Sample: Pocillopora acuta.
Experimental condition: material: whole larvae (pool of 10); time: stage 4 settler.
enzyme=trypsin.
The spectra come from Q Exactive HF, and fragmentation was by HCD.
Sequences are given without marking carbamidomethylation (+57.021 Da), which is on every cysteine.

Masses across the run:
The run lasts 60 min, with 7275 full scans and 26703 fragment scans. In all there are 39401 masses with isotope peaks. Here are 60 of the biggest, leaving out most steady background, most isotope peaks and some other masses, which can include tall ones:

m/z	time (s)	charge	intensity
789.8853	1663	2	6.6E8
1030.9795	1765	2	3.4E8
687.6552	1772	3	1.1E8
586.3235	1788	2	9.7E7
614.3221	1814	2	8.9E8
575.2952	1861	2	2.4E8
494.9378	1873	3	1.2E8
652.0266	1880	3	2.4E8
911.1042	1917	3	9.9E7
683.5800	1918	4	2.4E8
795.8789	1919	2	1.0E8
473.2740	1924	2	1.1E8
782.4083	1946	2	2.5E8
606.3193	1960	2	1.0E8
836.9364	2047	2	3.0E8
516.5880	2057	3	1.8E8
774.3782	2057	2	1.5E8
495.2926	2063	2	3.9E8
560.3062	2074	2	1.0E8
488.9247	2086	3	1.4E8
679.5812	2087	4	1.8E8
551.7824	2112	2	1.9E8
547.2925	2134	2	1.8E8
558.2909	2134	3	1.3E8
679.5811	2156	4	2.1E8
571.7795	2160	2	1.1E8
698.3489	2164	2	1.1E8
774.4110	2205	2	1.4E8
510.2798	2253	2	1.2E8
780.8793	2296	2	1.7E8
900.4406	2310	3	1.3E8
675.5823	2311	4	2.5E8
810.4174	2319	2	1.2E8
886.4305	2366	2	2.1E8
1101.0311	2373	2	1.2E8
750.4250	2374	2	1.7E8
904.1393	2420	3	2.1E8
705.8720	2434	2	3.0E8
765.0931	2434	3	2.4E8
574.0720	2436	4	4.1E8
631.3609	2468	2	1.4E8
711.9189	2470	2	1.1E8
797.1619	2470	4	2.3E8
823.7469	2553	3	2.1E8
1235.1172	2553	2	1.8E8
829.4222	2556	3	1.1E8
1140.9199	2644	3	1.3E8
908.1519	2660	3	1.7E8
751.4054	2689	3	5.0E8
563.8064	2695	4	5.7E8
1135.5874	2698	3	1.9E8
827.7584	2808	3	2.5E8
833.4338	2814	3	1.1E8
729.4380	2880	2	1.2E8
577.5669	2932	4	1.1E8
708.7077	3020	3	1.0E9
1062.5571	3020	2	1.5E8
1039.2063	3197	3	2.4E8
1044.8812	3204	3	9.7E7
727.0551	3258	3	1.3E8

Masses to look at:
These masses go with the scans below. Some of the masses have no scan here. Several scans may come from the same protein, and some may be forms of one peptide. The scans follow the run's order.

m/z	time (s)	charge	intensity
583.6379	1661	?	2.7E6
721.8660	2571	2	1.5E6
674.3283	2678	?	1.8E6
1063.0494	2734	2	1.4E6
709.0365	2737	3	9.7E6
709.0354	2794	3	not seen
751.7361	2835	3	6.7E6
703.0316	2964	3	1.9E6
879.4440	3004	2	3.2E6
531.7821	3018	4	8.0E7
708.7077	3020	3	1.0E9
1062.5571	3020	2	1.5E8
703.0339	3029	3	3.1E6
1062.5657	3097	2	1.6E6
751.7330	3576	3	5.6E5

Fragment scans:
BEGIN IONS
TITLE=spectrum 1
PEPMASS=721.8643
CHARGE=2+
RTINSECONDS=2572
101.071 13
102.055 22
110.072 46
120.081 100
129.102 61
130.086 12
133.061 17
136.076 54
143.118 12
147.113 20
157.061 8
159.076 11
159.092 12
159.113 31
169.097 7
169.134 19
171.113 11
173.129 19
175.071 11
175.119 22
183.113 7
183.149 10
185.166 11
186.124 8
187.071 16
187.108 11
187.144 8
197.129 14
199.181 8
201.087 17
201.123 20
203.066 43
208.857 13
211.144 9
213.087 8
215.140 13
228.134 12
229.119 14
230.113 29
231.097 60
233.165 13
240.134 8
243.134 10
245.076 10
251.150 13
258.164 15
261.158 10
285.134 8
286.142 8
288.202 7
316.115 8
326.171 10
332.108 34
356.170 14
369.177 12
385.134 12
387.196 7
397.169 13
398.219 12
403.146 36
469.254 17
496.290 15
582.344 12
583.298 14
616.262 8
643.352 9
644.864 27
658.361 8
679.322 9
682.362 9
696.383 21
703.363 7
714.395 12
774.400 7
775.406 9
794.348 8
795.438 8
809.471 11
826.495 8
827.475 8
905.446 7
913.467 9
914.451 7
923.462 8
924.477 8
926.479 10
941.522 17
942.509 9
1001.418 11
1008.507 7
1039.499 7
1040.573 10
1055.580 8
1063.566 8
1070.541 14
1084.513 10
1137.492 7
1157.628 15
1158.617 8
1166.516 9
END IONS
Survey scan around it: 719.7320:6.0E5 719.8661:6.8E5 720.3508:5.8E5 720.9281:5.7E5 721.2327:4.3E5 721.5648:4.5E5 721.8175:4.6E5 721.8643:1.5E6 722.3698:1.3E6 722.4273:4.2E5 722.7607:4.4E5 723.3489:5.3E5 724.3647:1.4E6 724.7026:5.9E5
Likeliest peptide: SDEAVNLAFHILN
Assignment confidence: 0.99
From: Choloylglycine hydrolase/NAAA C-terminal domain-containing protein (PMEA_00025238, A0AAU9XLW7, Pocillopora meandrina)
Ion assignments:
102.055,Imm-E
110.072,Imm-H
120.081,Imm-F
133.061,y1
175.071,a2
203.066,b2
228.134,y2-H2O
229.119,y2-NH3
316.115,DEA internal
332.108,b3
356.170,AFH internal
385.134,b4-H2O
398.219,FHI internal
403.146,b4
469.254,LAFH internal
496.290,y4
616.262,b6
643.352,y5
714.395,y6
827.475,y7
924.477,y8-NH3
941.522,y8
1040.573,y9
1084.513,b10

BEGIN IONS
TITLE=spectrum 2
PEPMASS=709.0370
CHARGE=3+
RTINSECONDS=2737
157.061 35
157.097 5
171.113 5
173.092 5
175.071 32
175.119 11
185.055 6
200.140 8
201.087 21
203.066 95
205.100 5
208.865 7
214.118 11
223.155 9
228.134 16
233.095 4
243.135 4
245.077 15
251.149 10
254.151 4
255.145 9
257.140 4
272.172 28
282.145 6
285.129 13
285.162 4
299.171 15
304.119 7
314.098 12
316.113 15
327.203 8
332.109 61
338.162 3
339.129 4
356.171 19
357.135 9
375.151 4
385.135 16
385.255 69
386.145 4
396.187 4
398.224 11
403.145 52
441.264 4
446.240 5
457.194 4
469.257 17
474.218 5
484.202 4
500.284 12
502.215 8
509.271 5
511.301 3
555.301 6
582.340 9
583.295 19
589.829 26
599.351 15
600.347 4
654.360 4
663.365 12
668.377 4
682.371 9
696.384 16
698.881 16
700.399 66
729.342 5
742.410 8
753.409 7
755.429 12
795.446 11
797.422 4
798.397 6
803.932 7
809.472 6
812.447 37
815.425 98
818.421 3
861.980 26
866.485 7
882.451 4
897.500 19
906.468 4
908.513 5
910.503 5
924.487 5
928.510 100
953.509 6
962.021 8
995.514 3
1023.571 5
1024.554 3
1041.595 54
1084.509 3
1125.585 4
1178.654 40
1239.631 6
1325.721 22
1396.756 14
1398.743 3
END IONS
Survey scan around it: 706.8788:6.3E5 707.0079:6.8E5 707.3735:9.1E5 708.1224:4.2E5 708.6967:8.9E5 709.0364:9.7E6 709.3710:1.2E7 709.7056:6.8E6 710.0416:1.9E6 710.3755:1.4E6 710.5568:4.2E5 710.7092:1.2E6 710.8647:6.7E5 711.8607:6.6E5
Against scan 1, the neutral mass is about 682.38 Da heavier. The peaks in common include scan 1's b2, b3, b4 and b10. Shifted by that mass: that scan's y1 to 815.425 (y7 here), y4 to 1178.654 (y10 here), y5 to 1325.721 (y11 here), y6 to 1396.756 (y12 here).
Likeliest peptide: SDEAVNLAFHILN[Deamidated]TVDIPR
Assignment confidence: 0.99
From: Choloylglycine hydrolase/NAAA C-terminal domain-containing protein (PMEA_00025238, A0AAU9XLW7, Pocillopora meandrina)
Ion assignments:
171.113,AV internal
173.092,EA-CO internal
175.071,a2
175.119,y1
185.055,b2-H2O
200.140,NL-CO internal
201.087,EA internal
203.066,b2
214.118,VN internal
223.155,HI-CO internal
228.134,NL internal
245.077,DE internal
251.149,HI internal
255.145,y2-NH3
272.172,y2
299.171,NLA internal
314.098,b3-H2O
316.113,DEA internal
327.203,VNL internal
332.109,b3
356.171,AFH internal
375.151,a4
385.135,b4-H2O
385.255,y3
403.145,b4
446.240,NLAF internal
469.257,LAFH internal
474.218,a5
484.202,b5-H2O
500.284,y4
502.215,b5
511.301,FHIL internal
589.829,y10(2+)
599.351,y5
654.360,y11-H2O(2+)
663.365,y11(2+)
698.881,y12(2+)
700.399,y6
729.342,b7
755.429,y13(2+)
797.422,y7-H2O
798.397,y7-NH3
803.932,y14-NH3(2+)
812.447,y14(2+)
815.425,y7
861.980,y15(2+)
897.500,y16(2+)
910.503,y8-H2O
928.510,y8
953.509,y17-NH3(2+)
962.021,y17(2+)
1041.595,y9
1084.509,b10
1178.654,y10
1325.721,y11
1396.756,y12

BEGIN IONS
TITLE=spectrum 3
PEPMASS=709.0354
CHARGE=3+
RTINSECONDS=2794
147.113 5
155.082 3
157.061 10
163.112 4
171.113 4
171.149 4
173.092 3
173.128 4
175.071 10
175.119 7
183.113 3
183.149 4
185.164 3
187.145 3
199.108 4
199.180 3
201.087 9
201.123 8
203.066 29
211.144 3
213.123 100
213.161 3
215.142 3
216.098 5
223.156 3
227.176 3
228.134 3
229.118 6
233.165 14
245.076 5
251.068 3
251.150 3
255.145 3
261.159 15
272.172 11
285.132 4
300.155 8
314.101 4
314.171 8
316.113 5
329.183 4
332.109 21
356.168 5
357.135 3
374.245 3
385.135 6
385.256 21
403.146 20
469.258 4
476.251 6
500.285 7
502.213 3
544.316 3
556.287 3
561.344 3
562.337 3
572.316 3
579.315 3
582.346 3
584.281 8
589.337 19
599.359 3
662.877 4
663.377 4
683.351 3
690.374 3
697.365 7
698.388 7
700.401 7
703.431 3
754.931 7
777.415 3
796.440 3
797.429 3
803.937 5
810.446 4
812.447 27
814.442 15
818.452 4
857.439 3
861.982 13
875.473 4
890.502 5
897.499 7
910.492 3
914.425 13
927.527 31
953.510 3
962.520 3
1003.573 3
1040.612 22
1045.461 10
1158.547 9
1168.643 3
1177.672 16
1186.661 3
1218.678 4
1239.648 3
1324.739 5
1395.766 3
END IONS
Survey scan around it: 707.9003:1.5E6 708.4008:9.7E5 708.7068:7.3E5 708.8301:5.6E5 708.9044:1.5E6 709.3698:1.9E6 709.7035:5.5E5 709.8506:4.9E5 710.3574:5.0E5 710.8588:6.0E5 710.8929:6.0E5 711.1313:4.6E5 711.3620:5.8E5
Same precursor as scan 2. A modification may sit on another residue here, which would move the fragments between the two sites. Recurring here: scan 2's y1, y2, y3, y4, y6, y14(2+), y15(2+) and y16(2+).
Likeliest peptide: SDEAVN[Deamidated]LAFHILNTVDIPR
Assignment confidence: 0.99
From: Choloylglycine hydrolase/NAAA C-terminal domain-containing protein (PMEA_00025238, A0AAU9XLW7, Pocillopora meandrina)
Ion assignments:
171.113,AV internal
173.092,EA-CO internal
173.128,TV-CO internal
175.071,a2
175.119,y1
183.113,TV-H2O internal
183.149,IP-CO internal
199.180,IL-CO internal
201.087,EA internal
201.123,TV internal
203.066,b2
211.144,IP internal
216.098,NT internal
223.156,HI-CO internal
227.176,IL internal
228.134,LN internal
229.118,N[Deamidated]L internal
245.076,DE internal
251.150,HI internal
255.145,y2-NH3
272.172,y2
300.155,EAV internal
314.101,b3-H2O
316.113,DEA internal
329.183,LNT internal
332.109,b3
385.135,b4-H2O
385.256,y3
403.146,b4
469.258,LAFH internal
500.285,y4
502.213,b5
589.337,y10(2+)
662.877,y11(2+)
663.377,y11(2+) 13C
698.388,y12(2+)
700.401,y6
754.931,y13(2+)
803.937,y14-NH3(2+)
812.447,y14(2+)
814.442,y7
861.982,y15(2+)
897.499,y16(2+)
910.492,y8-NH3
927.527,y8
953.510,y17-NH3(2+)
1040.612,y9
1177.672,y10
1324.739,y11
1395.766,y12

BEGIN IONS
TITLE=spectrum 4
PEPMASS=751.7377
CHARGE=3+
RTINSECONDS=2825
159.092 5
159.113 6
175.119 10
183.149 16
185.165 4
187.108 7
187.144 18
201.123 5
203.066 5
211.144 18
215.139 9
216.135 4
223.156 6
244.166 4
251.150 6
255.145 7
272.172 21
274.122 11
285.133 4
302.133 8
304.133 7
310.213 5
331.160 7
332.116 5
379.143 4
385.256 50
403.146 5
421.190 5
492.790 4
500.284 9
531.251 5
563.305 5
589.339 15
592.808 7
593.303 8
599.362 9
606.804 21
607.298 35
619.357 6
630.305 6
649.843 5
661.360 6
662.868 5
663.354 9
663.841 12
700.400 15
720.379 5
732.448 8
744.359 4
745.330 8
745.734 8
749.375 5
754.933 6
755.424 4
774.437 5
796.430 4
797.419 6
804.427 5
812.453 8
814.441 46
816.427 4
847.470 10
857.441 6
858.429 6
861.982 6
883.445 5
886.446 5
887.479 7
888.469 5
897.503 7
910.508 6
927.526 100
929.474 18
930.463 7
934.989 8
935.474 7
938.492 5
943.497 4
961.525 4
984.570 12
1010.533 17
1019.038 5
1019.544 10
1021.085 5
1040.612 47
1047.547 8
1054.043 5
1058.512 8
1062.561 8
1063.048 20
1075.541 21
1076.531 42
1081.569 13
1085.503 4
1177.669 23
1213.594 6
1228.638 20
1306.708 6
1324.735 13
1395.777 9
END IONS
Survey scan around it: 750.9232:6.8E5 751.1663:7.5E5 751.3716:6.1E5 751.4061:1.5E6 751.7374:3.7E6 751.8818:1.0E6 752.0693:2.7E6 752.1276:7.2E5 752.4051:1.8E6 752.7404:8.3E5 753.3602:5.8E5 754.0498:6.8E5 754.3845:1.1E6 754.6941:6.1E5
Against scan 2, this peptide measures about 128.10 Da heavier. Recurring here: scan 2's y2, y3, y4, y5, y6, y14(2+), y15(2+) and y16(2+). Shifted by that mass: that scan's b2 to 331.160 (b3 here), b5 to 630.305 (b6 here).
Likeliest peptide: KSDEAVN[Deamidated]LAFHILNTVDIPR
Assignment confidence: 0.95
From: Choloylglycine hydrolase/NAAA C-terminal domain-containing protein (PMEA_00025238, A0AAU9XLW7, Pocillopora meandrina)
Ion assignments:
175.119,y1
183.149,IP-CO internal
201.123,TV internal
203.066,SD internal
211.144,IP internal
216.135,b2
223.156,HI-CO internal
251.150,HI internal
255.145,y2-NH3
272.172,y2
285.133,FH internal
331.160,b3
385.256,y3
403.146,SDEA internal
500.284,y4
589.339,y10(2+)
599.362,y5
607.298,b11(2+)
630.305,b6
662.868,y11(2+)
663.841,b12(2+)
700.400,y6
720.379,b13(2+)
745.330,b7
745.734,precursor-H2O(3+)
754.933,y13(2+)
796.430,y7-H2O
797.419,y7-NH3
812.453,y14(2+)
814.441,y7
858.429,b8
861.982,y15(2+)
897.503,y16(2+)
910.508,y8-NH3
927.526,y8
929.474,b9
934.989,b17(2+)
1010.533,y18-H2O(2+)
1019.544,y18(2+)
1040.612,y9
1054.043,y19-H2O(2+)
1058.512,b10-H2O
1063.048,y19(2+)
1076.531,b10
1177.669,y10
1213.594,b11
1306.708,y11-H2O
1324.735,y11
1395.777,y12

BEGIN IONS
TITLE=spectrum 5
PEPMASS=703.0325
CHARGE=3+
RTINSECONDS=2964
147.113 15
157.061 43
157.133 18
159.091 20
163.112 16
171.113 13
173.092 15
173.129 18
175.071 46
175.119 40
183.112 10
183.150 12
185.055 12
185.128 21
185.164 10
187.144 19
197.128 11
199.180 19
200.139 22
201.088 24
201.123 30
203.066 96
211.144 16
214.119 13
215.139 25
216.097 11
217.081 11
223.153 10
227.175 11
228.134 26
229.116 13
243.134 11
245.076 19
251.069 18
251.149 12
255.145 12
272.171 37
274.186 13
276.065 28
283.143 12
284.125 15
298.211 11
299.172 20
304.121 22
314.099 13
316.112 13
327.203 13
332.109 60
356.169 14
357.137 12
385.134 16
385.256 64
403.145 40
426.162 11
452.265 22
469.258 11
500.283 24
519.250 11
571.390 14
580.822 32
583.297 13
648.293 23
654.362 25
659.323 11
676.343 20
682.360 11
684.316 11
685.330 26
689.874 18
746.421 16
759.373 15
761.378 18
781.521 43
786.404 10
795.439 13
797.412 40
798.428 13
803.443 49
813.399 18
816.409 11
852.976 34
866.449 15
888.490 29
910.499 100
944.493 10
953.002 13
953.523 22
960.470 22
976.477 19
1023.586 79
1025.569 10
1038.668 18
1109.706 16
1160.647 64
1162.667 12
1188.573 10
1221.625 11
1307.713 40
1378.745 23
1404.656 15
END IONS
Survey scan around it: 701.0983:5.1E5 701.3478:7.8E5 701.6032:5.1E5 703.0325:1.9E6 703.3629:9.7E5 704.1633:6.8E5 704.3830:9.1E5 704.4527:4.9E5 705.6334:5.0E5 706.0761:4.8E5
Relative to scan 3, the neutral mass is about 18.01 Da lighter. Shared peaks include scan 3's b2, b3, b4, y1, y2, y3 and y4. Shifted by that mass, divided by the ion's charge: that scan's y14(2+) to 803.443, y15(2+) to 852.976, y16(2+) to 888.490.
Likeliest peptide: SDEAVNLAFHILN[Ammonia-loss]TVDIPR
Assignment confidence: 0.70
From: Choloylglycine hydrolase/NAAA C-terminal domain-containing protein (PMEA_00025238, A0AAU9XLW7, Pocillopora meandrina), if the peptide is right
Ion assignments:
157.133,LA-CO internal
171.113,AV internal
173.092,EA-CO internal
173.129,TV-CO internal
175.071,a2
175.119,y1
183.112,TV-H2O internal
183.150,IP-CO internal
185.055,b2-H2O
185.128,LA internal
199.180,IL-CO internal
200.139,NL-CO internal
201.088,EA internal
201.123,TV internal
203.066,b2
211.144,IP internal
214.119,VN internal
217.081,DE-CO internal
223.153,HI-CO internal
227.175,IL internal
228.134,NL internal
229.116,DI internal
245.076,DE internal
251.149,HI internal
255.145,y2-NH3
272.171,y2
299.172,NLA internal
314.099,b3-H2O
316.112,DEA internal
327.203,VNL internal
332.109,b3
356.169,AFH internal
385.134,b4-H2O
385.256,y3
403.145,b4
469.258,LAFH internal
500.283,y4
580.822,y10(2+)
654.362,y11(2+)
689.874,y12(2+)
746.421,y13(2+)
797.412,y7
803.443,y14(2+)
852.976,y15(2+)
888.490,y16(2+)
910.499,y8
944.493,y17-NH3(2+)
953.002,y17(2+)
1023.586,y9
1160.647,y10
1307.713,y11
1378.745,y12

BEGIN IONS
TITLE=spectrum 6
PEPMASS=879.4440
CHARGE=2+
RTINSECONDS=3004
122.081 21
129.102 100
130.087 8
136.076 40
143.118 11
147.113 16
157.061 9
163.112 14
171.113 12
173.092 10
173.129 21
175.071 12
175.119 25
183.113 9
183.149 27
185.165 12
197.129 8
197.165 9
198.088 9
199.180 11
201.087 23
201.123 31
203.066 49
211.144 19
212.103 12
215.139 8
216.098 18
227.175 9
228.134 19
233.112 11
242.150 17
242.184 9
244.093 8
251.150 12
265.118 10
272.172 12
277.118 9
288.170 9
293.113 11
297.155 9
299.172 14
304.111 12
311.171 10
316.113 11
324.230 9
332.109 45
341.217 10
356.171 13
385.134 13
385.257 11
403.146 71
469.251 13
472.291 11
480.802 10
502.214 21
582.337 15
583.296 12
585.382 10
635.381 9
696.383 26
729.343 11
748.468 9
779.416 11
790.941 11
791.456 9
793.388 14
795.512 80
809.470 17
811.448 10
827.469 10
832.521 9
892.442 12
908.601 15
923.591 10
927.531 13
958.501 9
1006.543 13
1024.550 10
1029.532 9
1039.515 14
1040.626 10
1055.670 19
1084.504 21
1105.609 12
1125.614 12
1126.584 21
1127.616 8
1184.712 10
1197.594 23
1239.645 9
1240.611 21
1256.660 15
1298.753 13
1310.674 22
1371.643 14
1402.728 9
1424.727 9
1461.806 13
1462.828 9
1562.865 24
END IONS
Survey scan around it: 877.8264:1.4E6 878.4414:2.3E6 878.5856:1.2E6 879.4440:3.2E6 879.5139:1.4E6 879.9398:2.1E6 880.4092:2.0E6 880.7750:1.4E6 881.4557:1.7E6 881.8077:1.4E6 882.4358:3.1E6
Compared with scan 1, the neutral mass is about 315.16 Da heavier. The peaks in common include that scan's b2, b3, b4 and b10. Shifted by that mass: scan 1's y5 to 958.501 (y8 here), y6 to 1029.532 (y9 here), y8 to 1256.660 (y11 here).
Likeliest peptide: SDEAVNLAFHILNTVD
Assignment confidence: 0.99
From: Choloylglycine hydrolase/NAAA C-terminal domain-containing protein (PMEA_00025238, A0AAU9XLW7, Pocillopora meandrina)
Ion assignments:
175.071,a2
203.066,b2
233.112,y2
299.172,NLA internal
304.111,a3
316.113,DEA internal
332.109,b3
341.217,ILN internal
356.171,AFH internal
385.134,b4-H2O
403.146,b4
502.214,b5
729.343,b7
958.501,y8
1029.532,y9
1084.504,b10
1197.594,b11
1239.645,y11-NH3
1256.660,y11
1310.674,b12
1424.727,b13

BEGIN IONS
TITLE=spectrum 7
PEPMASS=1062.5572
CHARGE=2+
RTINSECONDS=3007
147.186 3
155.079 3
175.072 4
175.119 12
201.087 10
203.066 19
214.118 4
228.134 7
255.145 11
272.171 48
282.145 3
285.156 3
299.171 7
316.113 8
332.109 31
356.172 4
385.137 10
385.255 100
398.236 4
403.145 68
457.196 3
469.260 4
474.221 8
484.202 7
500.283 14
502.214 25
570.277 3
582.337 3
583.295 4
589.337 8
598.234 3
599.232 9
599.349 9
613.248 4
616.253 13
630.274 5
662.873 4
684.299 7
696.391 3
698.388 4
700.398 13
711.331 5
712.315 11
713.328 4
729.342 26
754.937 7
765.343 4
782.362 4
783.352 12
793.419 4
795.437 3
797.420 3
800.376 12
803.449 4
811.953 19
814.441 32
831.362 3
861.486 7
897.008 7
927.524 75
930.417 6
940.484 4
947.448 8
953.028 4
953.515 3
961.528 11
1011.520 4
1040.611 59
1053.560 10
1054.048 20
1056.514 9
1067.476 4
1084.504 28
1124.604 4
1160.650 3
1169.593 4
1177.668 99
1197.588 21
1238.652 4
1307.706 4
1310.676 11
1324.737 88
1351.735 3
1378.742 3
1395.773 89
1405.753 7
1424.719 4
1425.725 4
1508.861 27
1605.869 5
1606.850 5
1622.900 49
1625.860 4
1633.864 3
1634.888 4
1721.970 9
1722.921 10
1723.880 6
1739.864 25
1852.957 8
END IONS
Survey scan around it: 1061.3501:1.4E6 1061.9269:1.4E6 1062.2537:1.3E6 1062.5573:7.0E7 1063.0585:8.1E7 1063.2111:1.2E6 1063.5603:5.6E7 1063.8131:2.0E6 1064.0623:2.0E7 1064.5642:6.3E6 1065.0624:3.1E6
Against scan 3, this peptide measures about 0.98 Da lighter. Recurring here: that scan's y9, y10, y10(2+), y11, y11(2+), y12, y12(2+) and y13(2+). Moved by the same mass, divided by the ion's charge: that scan's y14(2+) to 811.953, y15(2+) to 861.486, y16(2+) to 897.008.
Likeliest peptide: SDEAVNLAFHILNTVDIPR
Assignment confidence: 0.99
From: Choloylglycine hydrolase/NAAA C-terminal domain-containing protein (PMEA_00025238, A0AAU9XLW7, Pocillopora meandrina)
Ion assignments:
175.072,a2
175.119,y1
201.087,EA internal
203.066,b2
214.118,VN internal
228.134,NL internal
255.145,y2-NH3
272.171,y2
285.156,AVN internal
299.171,NLA internal
316.113,DEA internal
332.109,b3
356.172,AFH internal
385.137,b4-H2O
385.255,y3
398.236,AVNL internal
403.145,b4
474.221,a5
484.202,b5-H2O
500.283,y4
502.214,b5
589.337,y10(2+)
599.232,b6-NH3
599.349,y5
616.253,b6
662.873,y11(2+)
698.388,y12(2+)
700.398,y6
711.331,b7-H2O
712.315,b7-NH3
729.342,b7
754.937,y13(2+)
782.362,b8-H2O
783.352,b8-NH3
797.420,y7-NH3
800.376,b8
811.953,y14(2+)
814.441,y7
861.486,y15(2+)
897.008,y16(2+)
927.524,y8
930.417,b9-NH3
947.448,b9
961.528,y17(2+)
1040.611,y9
1053.560,precursor-H2O(2+)
1054.048,precursor-NH3(2+)
1056.514,a10
1067.476,b10-NH3
1084.504,b10
1160.650,y10-NH3
1169.593,a11
1177.668,y10
1197.588,b11
1307.706,y11-NH3
1310.676,b12
1324.737,y11
1378.742,y12-NH3
1395.773,y12
1424.719,b13
1425.725,b13 13C
1508.861,y13
1605.869,y14-NH3
1622.900,y14
1721.970,y15
1739.864,b16
1852.957,b17

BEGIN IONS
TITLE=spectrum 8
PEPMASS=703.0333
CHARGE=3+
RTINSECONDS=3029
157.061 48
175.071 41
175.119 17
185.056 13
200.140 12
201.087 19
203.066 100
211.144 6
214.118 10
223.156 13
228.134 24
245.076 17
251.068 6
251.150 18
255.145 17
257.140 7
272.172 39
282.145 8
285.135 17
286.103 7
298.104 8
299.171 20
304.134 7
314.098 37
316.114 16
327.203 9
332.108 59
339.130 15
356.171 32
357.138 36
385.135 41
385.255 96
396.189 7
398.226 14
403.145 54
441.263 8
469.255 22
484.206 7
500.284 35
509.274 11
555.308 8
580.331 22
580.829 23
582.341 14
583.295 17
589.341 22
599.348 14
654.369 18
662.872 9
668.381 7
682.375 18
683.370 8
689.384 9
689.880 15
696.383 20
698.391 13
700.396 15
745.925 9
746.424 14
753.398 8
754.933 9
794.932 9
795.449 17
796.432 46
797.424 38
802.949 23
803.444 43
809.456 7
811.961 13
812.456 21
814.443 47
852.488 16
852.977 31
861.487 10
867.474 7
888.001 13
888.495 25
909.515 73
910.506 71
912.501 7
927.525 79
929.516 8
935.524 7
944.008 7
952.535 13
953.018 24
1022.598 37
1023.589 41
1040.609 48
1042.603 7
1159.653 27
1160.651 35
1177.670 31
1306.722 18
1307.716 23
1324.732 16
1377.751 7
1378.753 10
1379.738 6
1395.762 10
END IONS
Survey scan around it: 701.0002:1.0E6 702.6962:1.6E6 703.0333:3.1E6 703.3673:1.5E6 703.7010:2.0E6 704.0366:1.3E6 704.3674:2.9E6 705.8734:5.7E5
Compared with scan 7, this peptide measures about 17.02 Da lighter. The peaks in common include that scan's y9, y10, y10(2+), y11, y11(2+), y12, y12(2+) and y13(2+). Moved by the same mass, divided by the ion's charge: scan 7's y14(2+) to 803.444, y15(2+) to 852.977, y16(2+) to 888.495, y17(2+) to 953.018.
Likeliest peptide: SDEAVN[Ammonia-loss]LAFHILNTVDIPR
Assignment confidence: 0.75
From: Choloylglycine hydrolase/NAAA C-terminal domain-containing protein (PMEA_00025238, A0AAU9XLW7, Pocillopora meandrina), if the peptide is right
Ion assignments:
175.071,a2
175.119,y1
185.056,b2-H2O
200.140,LN-CO internal
201.087,EA internal
203.066,b2
211.144,IP internal
223.156,HI-CO internal
228.134,LN internal
245.076,DE internal
251.150,HI internal
255.145,y2-NH3
257.140,FH-CO internal
272.172,y2
282.145,N[Ammonia-loss]LA internal
285.135,FH internal
298.104,DEA-H2O internal
314.098,b3-H2O
316.114,DEA internal
332.108,b3
356.171,AFH internal
385.135,b4-H2O
385.255,y3
403.145,b4
469.255,LAFH internal
484.206,b5-H2O
500.284,y4
580.331,y10-H2O(2+)
580.829,y10-NH3(2+)
589.341,y10(2+)
599.348,y5
662.872,y11(2+)
683.370,y6-NH3
689.384,y12-H2O(2+)
689.880,y12-NH3(2+)
698.391,y12(2+)
700.396,y6
745.925,y13-H2O(2+)
746.424,y13-NH3(2+)
754.933,y13(2+)
794.932,y14-NH3(2+)
796.432,y7-H2O
803.444,y14(2+)
814.443,y7
852.977,y15(2+)
888.495,y16(2+)
909.515,y8-H2O
910.506,y8-NH3
927.525,y8
944.008,y17-H2O(2+)
953.018,y17(2+)
1022.598,y9-H2O
1023.589,y9-NH3
1040.609,y9
1159.653,y10-H2O
1160.651,y10-NH3
1177.670,y10
1306.722,y11-H2O
1307.716,y11-NH3
1324.732,y11
1377.751,y12-H2O
1378.753,y12-NH3
1395.762,y12

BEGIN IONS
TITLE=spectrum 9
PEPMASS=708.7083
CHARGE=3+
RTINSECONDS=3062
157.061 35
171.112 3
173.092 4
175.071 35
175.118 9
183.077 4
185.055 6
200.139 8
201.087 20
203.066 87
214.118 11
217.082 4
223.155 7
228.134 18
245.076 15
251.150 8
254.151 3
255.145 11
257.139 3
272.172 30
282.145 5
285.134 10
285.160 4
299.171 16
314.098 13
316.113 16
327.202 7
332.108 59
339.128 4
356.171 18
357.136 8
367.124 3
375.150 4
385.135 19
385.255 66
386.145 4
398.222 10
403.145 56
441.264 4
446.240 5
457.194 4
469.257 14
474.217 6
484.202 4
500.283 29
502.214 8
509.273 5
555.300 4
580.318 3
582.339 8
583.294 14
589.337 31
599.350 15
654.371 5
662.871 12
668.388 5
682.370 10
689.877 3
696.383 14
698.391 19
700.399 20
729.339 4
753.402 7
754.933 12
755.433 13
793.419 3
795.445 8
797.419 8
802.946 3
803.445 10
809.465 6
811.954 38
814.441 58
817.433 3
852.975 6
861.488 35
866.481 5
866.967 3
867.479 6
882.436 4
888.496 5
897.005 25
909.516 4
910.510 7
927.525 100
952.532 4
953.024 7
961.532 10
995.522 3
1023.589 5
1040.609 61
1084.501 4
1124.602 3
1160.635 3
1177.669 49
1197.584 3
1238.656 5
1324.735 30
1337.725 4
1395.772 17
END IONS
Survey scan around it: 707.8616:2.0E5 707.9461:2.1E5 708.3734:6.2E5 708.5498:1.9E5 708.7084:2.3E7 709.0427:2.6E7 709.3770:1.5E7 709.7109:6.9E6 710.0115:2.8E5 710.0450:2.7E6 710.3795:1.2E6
Same neutral mass as scan 7, in a different charge state. Shared peaks include that scan's y11(2+), y12, y12(2+), y13(2+), y14(2+), y15(2+), y16(2+) and y17(2+).
Likeliest peptide: SDEAVNLAFHILNTVDIPR
Assignment confidence: 0.99
From: Choloylglycine hydrolase/NAAA C-terminal domain-containing protein (PMEA_00025238, A0AAU9XLW7, Pocillopora meandrina)
Ion assignments:
171.112,AV internal
173.092,EA-CO internal
175.071,a2
175.118,y1
183.077,EA-H2O internal
185.055,b2-H2O
200.139,NL-CO internal
201.087,EA internal
203.066,b2
214.118,VN internal
217.082,DE-CO internal
223.155,HI-CO internal
228.134,NL internal
245.076,DE internal
251.150,HI internal
255.145,y2-NH3
257.139,FH-CO internal
272.172,y2
285.134,FH internal
299.171,NLA internal
314.098,b3-H2O
316.113,DEA internal
327.202,VNL internal
332.108,b3
356.171,AFH internal
375.150,a4
385.135,b4-H2O
385.255,y3
403.145,b4
446.240,NLAF internal
469.257,LAFH internal
474.217,a5
484.202,b5-H2O
500.283,y4
502.214,b5
589.337,y10(2+)
599.350,y5
662.871,y11(2+)
689.877,y12-NH3(2+)
698.391,y12(2+)
700.399,y6
729.339,b7
754.933,y13(2+)
755.433,y13(2+) 13C
797.419,y7-NH3
802.946,y14-H2O(2+)
803.445,y14-NH3(2+)
811.954,y14(2+)
814.441,y7
852.975,y15-NH3(2+)
861.488,y15(2+)
888.496,y16-NH3(2+)
897.005,y16(2+)
909.516,y8-H2O
927.525,y8
961.532,y17(2+)
1023.589,y9-NH3
1040.609,y9
1084.501,b10
1160.635,y10-NH3
1177.669,y10
1197.584,b11
1324.735,y11
1395.772,y12

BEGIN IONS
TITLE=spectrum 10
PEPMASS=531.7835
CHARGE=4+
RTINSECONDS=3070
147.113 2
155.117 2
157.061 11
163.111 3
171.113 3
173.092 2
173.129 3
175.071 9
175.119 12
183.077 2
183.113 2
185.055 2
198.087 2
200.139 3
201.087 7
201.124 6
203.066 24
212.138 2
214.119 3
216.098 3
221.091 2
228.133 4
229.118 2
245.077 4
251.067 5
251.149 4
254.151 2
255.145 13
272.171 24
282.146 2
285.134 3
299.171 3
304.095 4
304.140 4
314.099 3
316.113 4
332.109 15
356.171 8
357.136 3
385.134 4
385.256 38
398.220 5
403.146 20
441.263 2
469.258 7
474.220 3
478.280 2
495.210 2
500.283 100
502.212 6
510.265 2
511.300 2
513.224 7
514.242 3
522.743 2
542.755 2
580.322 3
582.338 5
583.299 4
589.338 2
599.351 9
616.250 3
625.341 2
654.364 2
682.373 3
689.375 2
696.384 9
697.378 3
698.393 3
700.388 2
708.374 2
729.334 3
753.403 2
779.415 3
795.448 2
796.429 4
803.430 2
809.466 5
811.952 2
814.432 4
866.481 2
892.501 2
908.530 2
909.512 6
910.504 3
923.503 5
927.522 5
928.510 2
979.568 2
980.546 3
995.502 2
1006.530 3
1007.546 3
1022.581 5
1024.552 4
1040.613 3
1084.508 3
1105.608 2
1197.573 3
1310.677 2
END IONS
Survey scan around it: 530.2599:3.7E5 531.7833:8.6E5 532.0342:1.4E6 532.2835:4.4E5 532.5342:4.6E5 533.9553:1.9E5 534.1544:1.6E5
Same neutral mass as scan 9, at another charge and at about the same time. Recurring here: scan 9's y5, y6, y7, y8, y9, y10(2+), y12(2+) and y14(2+).
Likeliest peptide: SDEAVNLAFHILNTVDIPR
Assignment confidence: 0.99
From: Choloylglycine hydrolase/NAAA C-terminal domain-containing protein (PMEA_00025238, A0AAU9XLW7, Pocillopora meandrina)
Ion assignments:
171.113,AV internal
173.092,EA-CO internal
173.129,TV-CO internal
175.071,a2
175.119,y1
183.077,EA-H2O internal
183.113,TV-H2O internal
185.055,b2-H2O
198.087,NT-H2O internal
200.139,NL-CO internal
201.087,EA internal
201.124,TV internal
203.066,b2
214.119,VN internal
216.098,NT internal
228.133,NL internal
229.118,DI internal
245.077,DE internal
251.149,HI internal
255.145,y2-NH3
272.171,y2
285.134,FH internal
299.171,NLA internal
314.099,b3-H2O
316.113,DEA internal
332.109,b3
356.171,AFH internal
385.134,b4-H2O
385.256,y3
398.220,FHI internal
403.146,b4
469.258,LAFH internal
474.220,a5
478.280,HILN internal
500.283,y4
502.212,b5
511.300,FHIL internal
542.755,b10(2+)
580.322,y10-H2O(2+)
589.338,y10(2+)
599.351,y5
616.250,b6
654.364,y11-NH3(2+)
689.375,y12-H2O(2+)
698.393,y12(2+)
700.388,y6
729.334,b7
796.429,y7-H2O
803.430,y14-NH3(2+)
811.952,y14(2+)
814.432,y7
909.512,y8-H2O
910.504,y8-NH3
927.522,y8
1040.613,y9
1084.508,b10
1197.573,b11
1310.677,b12

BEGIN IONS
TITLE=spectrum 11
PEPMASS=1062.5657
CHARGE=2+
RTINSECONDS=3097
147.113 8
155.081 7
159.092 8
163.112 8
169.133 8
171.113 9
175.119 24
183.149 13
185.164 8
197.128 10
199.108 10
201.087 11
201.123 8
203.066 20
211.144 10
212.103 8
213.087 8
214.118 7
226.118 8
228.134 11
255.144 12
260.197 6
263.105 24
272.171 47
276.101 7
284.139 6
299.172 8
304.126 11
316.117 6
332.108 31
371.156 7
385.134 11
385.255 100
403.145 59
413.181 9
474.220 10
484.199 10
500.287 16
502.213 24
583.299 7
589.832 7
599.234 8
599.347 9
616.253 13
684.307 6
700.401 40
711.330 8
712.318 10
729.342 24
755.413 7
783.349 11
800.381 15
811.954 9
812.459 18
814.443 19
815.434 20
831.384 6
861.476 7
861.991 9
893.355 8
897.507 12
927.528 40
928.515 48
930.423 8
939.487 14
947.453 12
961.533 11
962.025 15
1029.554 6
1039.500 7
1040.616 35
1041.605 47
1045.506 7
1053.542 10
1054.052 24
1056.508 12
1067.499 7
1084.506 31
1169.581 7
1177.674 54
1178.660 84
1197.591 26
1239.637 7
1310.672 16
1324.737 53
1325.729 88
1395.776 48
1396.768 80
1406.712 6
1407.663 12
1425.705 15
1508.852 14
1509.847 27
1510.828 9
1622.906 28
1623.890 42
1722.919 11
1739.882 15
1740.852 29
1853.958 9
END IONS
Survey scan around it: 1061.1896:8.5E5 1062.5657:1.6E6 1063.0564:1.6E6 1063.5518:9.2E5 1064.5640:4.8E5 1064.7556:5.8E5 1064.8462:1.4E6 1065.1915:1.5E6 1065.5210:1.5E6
Same neutral mass as scan 10, at another charge and at about the same time. Shared peaks include scan 10's y3, y4, y5, y6, y7, y8, y9 and y14(2+).
Likeliest peptide: SDEAVNLAFHILNTVDIPR
Assignment confidence: 0.90
From: Choloylglycine hydrolase/NAAA C-terminal domain-containing protein (PMEA_00025238, A0AAU9XLW7, Pocillopora meandrina)
Ion assignments:
171.113,AV internal
175.119,y1
183.149,IP-CO internal
201.087,EA internal
201.123,TV internal
203.066,b2
211.144,IP internal
214.118,VN internal
228.134,NL internal
255.144,y2-NH3
272.171,y2
299.172,NLA internal
316.117,DEA internal
332.108,b3
385.134,b4-H2O
385.255,y3
403.145,b4
474.220,a5
484.199,b5-H2O
500.287,y4
502.213,b5
599.234,b6-NH3
599.347,y5
616.253,b6
700.401,y6
711.330,b7-H2O
712.318,b7-NH3
729.342,b7
783.349,b8-NH3
800.381,b8
811.954,y14(2+)
812.459,y14(2+) 13C
814.443,y7
861.476,y15(2+)
927.528,y8
930.423,b9-NH3
947.453,b9
961.533,y17(2+)
1040.616,y9
1053.542,precursor-H2O(2+)
1054.052,precursor-NH3(2+)
1056.508,a10
1084.506,b10
1177.674,y10
1197.591,b11
1310.672,b12
1324.737,y11
1395.776,y12
1396.768,y12 13C
1406.712,b13-H2O
1508.852,y13
1622.906,y14
1739.882,b16

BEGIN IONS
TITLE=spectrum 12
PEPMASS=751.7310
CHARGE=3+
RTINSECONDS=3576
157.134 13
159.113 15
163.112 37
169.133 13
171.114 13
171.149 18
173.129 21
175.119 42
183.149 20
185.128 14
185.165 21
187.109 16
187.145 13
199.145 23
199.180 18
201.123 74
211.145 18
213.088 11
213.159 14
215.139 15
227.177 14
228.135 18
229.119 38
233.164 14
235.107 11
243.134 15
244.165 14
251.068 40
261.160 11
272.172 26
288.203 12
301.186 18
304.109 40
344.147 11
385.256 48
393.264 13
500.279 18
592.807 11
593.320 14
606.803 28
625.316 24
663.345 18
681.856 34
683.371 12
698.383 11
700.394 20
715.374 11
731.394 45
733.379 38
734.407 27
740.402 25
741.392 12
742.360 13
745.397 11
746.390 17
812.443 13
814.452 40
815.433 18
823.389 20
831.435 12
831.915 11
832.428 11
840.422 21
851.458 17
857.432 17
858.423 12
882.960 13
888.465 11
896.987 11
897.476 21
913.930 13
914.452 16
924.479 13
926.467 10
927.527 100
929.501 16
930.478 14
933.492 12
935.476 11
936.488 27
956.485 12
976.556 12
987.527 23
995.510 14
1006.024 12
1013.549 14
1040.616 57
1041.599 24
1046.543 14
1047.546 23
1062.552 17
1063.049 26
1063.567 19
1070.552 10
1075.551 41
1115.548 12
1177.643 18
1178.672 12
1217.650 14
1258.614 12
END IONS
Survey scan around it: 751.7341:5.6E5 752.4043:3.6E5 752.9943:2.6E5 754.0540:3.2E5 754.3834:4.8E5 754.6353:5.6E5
Likeliest peptide: KSDEAVNLAFHILNTVDIPR with an M+1 precursor
Assignment confidence: 0.70
Could also be: KSDEAVN[Deamidated]LAFHILNTVDIPR - 0.05; KSDEAVNLAFHILN[Deamidated]TVDIPR - 0.05
From: Choloylglycine hydrolase/NAAA C-terminal domain-containing protein (PMEA_00025238, A0AAU9XLW7, Pocillopora meandrina)
Ion assignments, assuming the first:
175.119,y1
272.172,y2
385.256,y3
500.279,y4
606.803,b11(2+)
663.345,b12(2+)
683.371,y6-NH3
698.383,y12(2+)
700.394,y6
745.397,precursor-H2O(3+)
814.452,y7
840.422,b8-NH3
857.432,b8
927.527,y8
1040.616,y9
1047.546,a10
1062.552,y19(2+)
1063.049,y19(2+) 13C
1075.551,b10

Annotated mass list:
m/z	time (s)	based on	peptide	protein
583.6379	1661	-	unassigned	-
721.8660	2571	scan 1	SDEAVNLAFHILN	Choloylglycine hydrolase/NAAA C-terminal domain-containing protein (A0AAU9XLW7)
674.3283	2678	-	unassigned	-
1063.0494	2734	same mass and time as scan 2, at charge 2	SDEAVNLAFHILN[Deamidated]TVDIPR	Choloylglycine hydrolase/NAAA C-terminal domain-containing protein (A0AAU9XLW7)
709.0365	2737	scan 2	SDEAVNLAFHILN[Deamidated]TVDIPR	Choloylglycine hydrolase/NAAA C-terminal domain-containing protein (A0AAU9XLW7)
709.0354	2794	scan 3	SDEAVN[Deamidated]LAFHILNTVDIPR	Choloylglycine hydrolase/NAAA C-terminal domain-containing protein (A0AAU9XLW7)
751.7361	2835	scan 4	KSDEAVN[Deamidated]LAFHILNTVDIPR	Choloylglycine hydrolase/NAAA C-terminal domain-containing protein (A0AAU9XLW7)
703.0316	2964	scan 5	SDEAVNLAFHILN[Ammonia-loss]TVDIPR (uncertain)	Choloylglycine hydrolase/NAAA C-terminal domain-containing protein (A0AAU9XLW7), if the peptide is right
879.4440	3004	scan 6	SDEAVNLAFHILNTVD	Choloylglycine hydrolase/NAAA C-terminal domain-containing protein (A0AAU9XLW7)
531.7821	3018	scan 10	SDEAVNLAFHILNTVDIPR	Choloylglycine hydrolase/NAAA C-terminal domain-containing protein (A0AAU9XLW7)
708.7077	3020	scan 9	SDEAVNLAFHILNTVDIPR	Choloylglycine hydrolase/NAAA C-terminal domain-containing protein (A0AAU9XLW7)
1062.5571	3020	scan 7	SDEAVNLAFHILNTVDIPR	Choloylglycine hydrolase/NAAA C-terminal domain-containing protein (A0AAU9XLW7)
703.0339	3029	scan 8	SDEAVN[Ammonia-loss]LAFHILNTVDIPR (uncertain)	Choloylglycine hydrolase/NAAA C-terminal domain-containing protein (A0AAU9XLW7), if the peptide is right
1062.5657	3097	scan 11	SDEAVNLAFHILNTVDIPR	Choloylglycine hydrolase/NAAA C-terminal domain-containing protein (A0AAU9XLW7)
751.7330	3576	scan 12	KSDEAVNLAFHILNTVDIPR with an M+1 precursor (modification uncertain)	Choloylglycine hydrolase/NAAA C-terminal domain-containing protein (A0AAU9XLW7)

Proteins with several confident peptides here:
- Scans 1, 2, 3, 4, 6, 7, 9, 10, 11 and 12: 4 peptides of Choloylglycine hydrolase/NAAA C-terminal domain-containing protein (PMEA_00025238, A0AAU9XLW7, Pocillopora meandrina). These scans cover residues 271-290 of its 370 residues. Scans 5 and 8 may belong here too.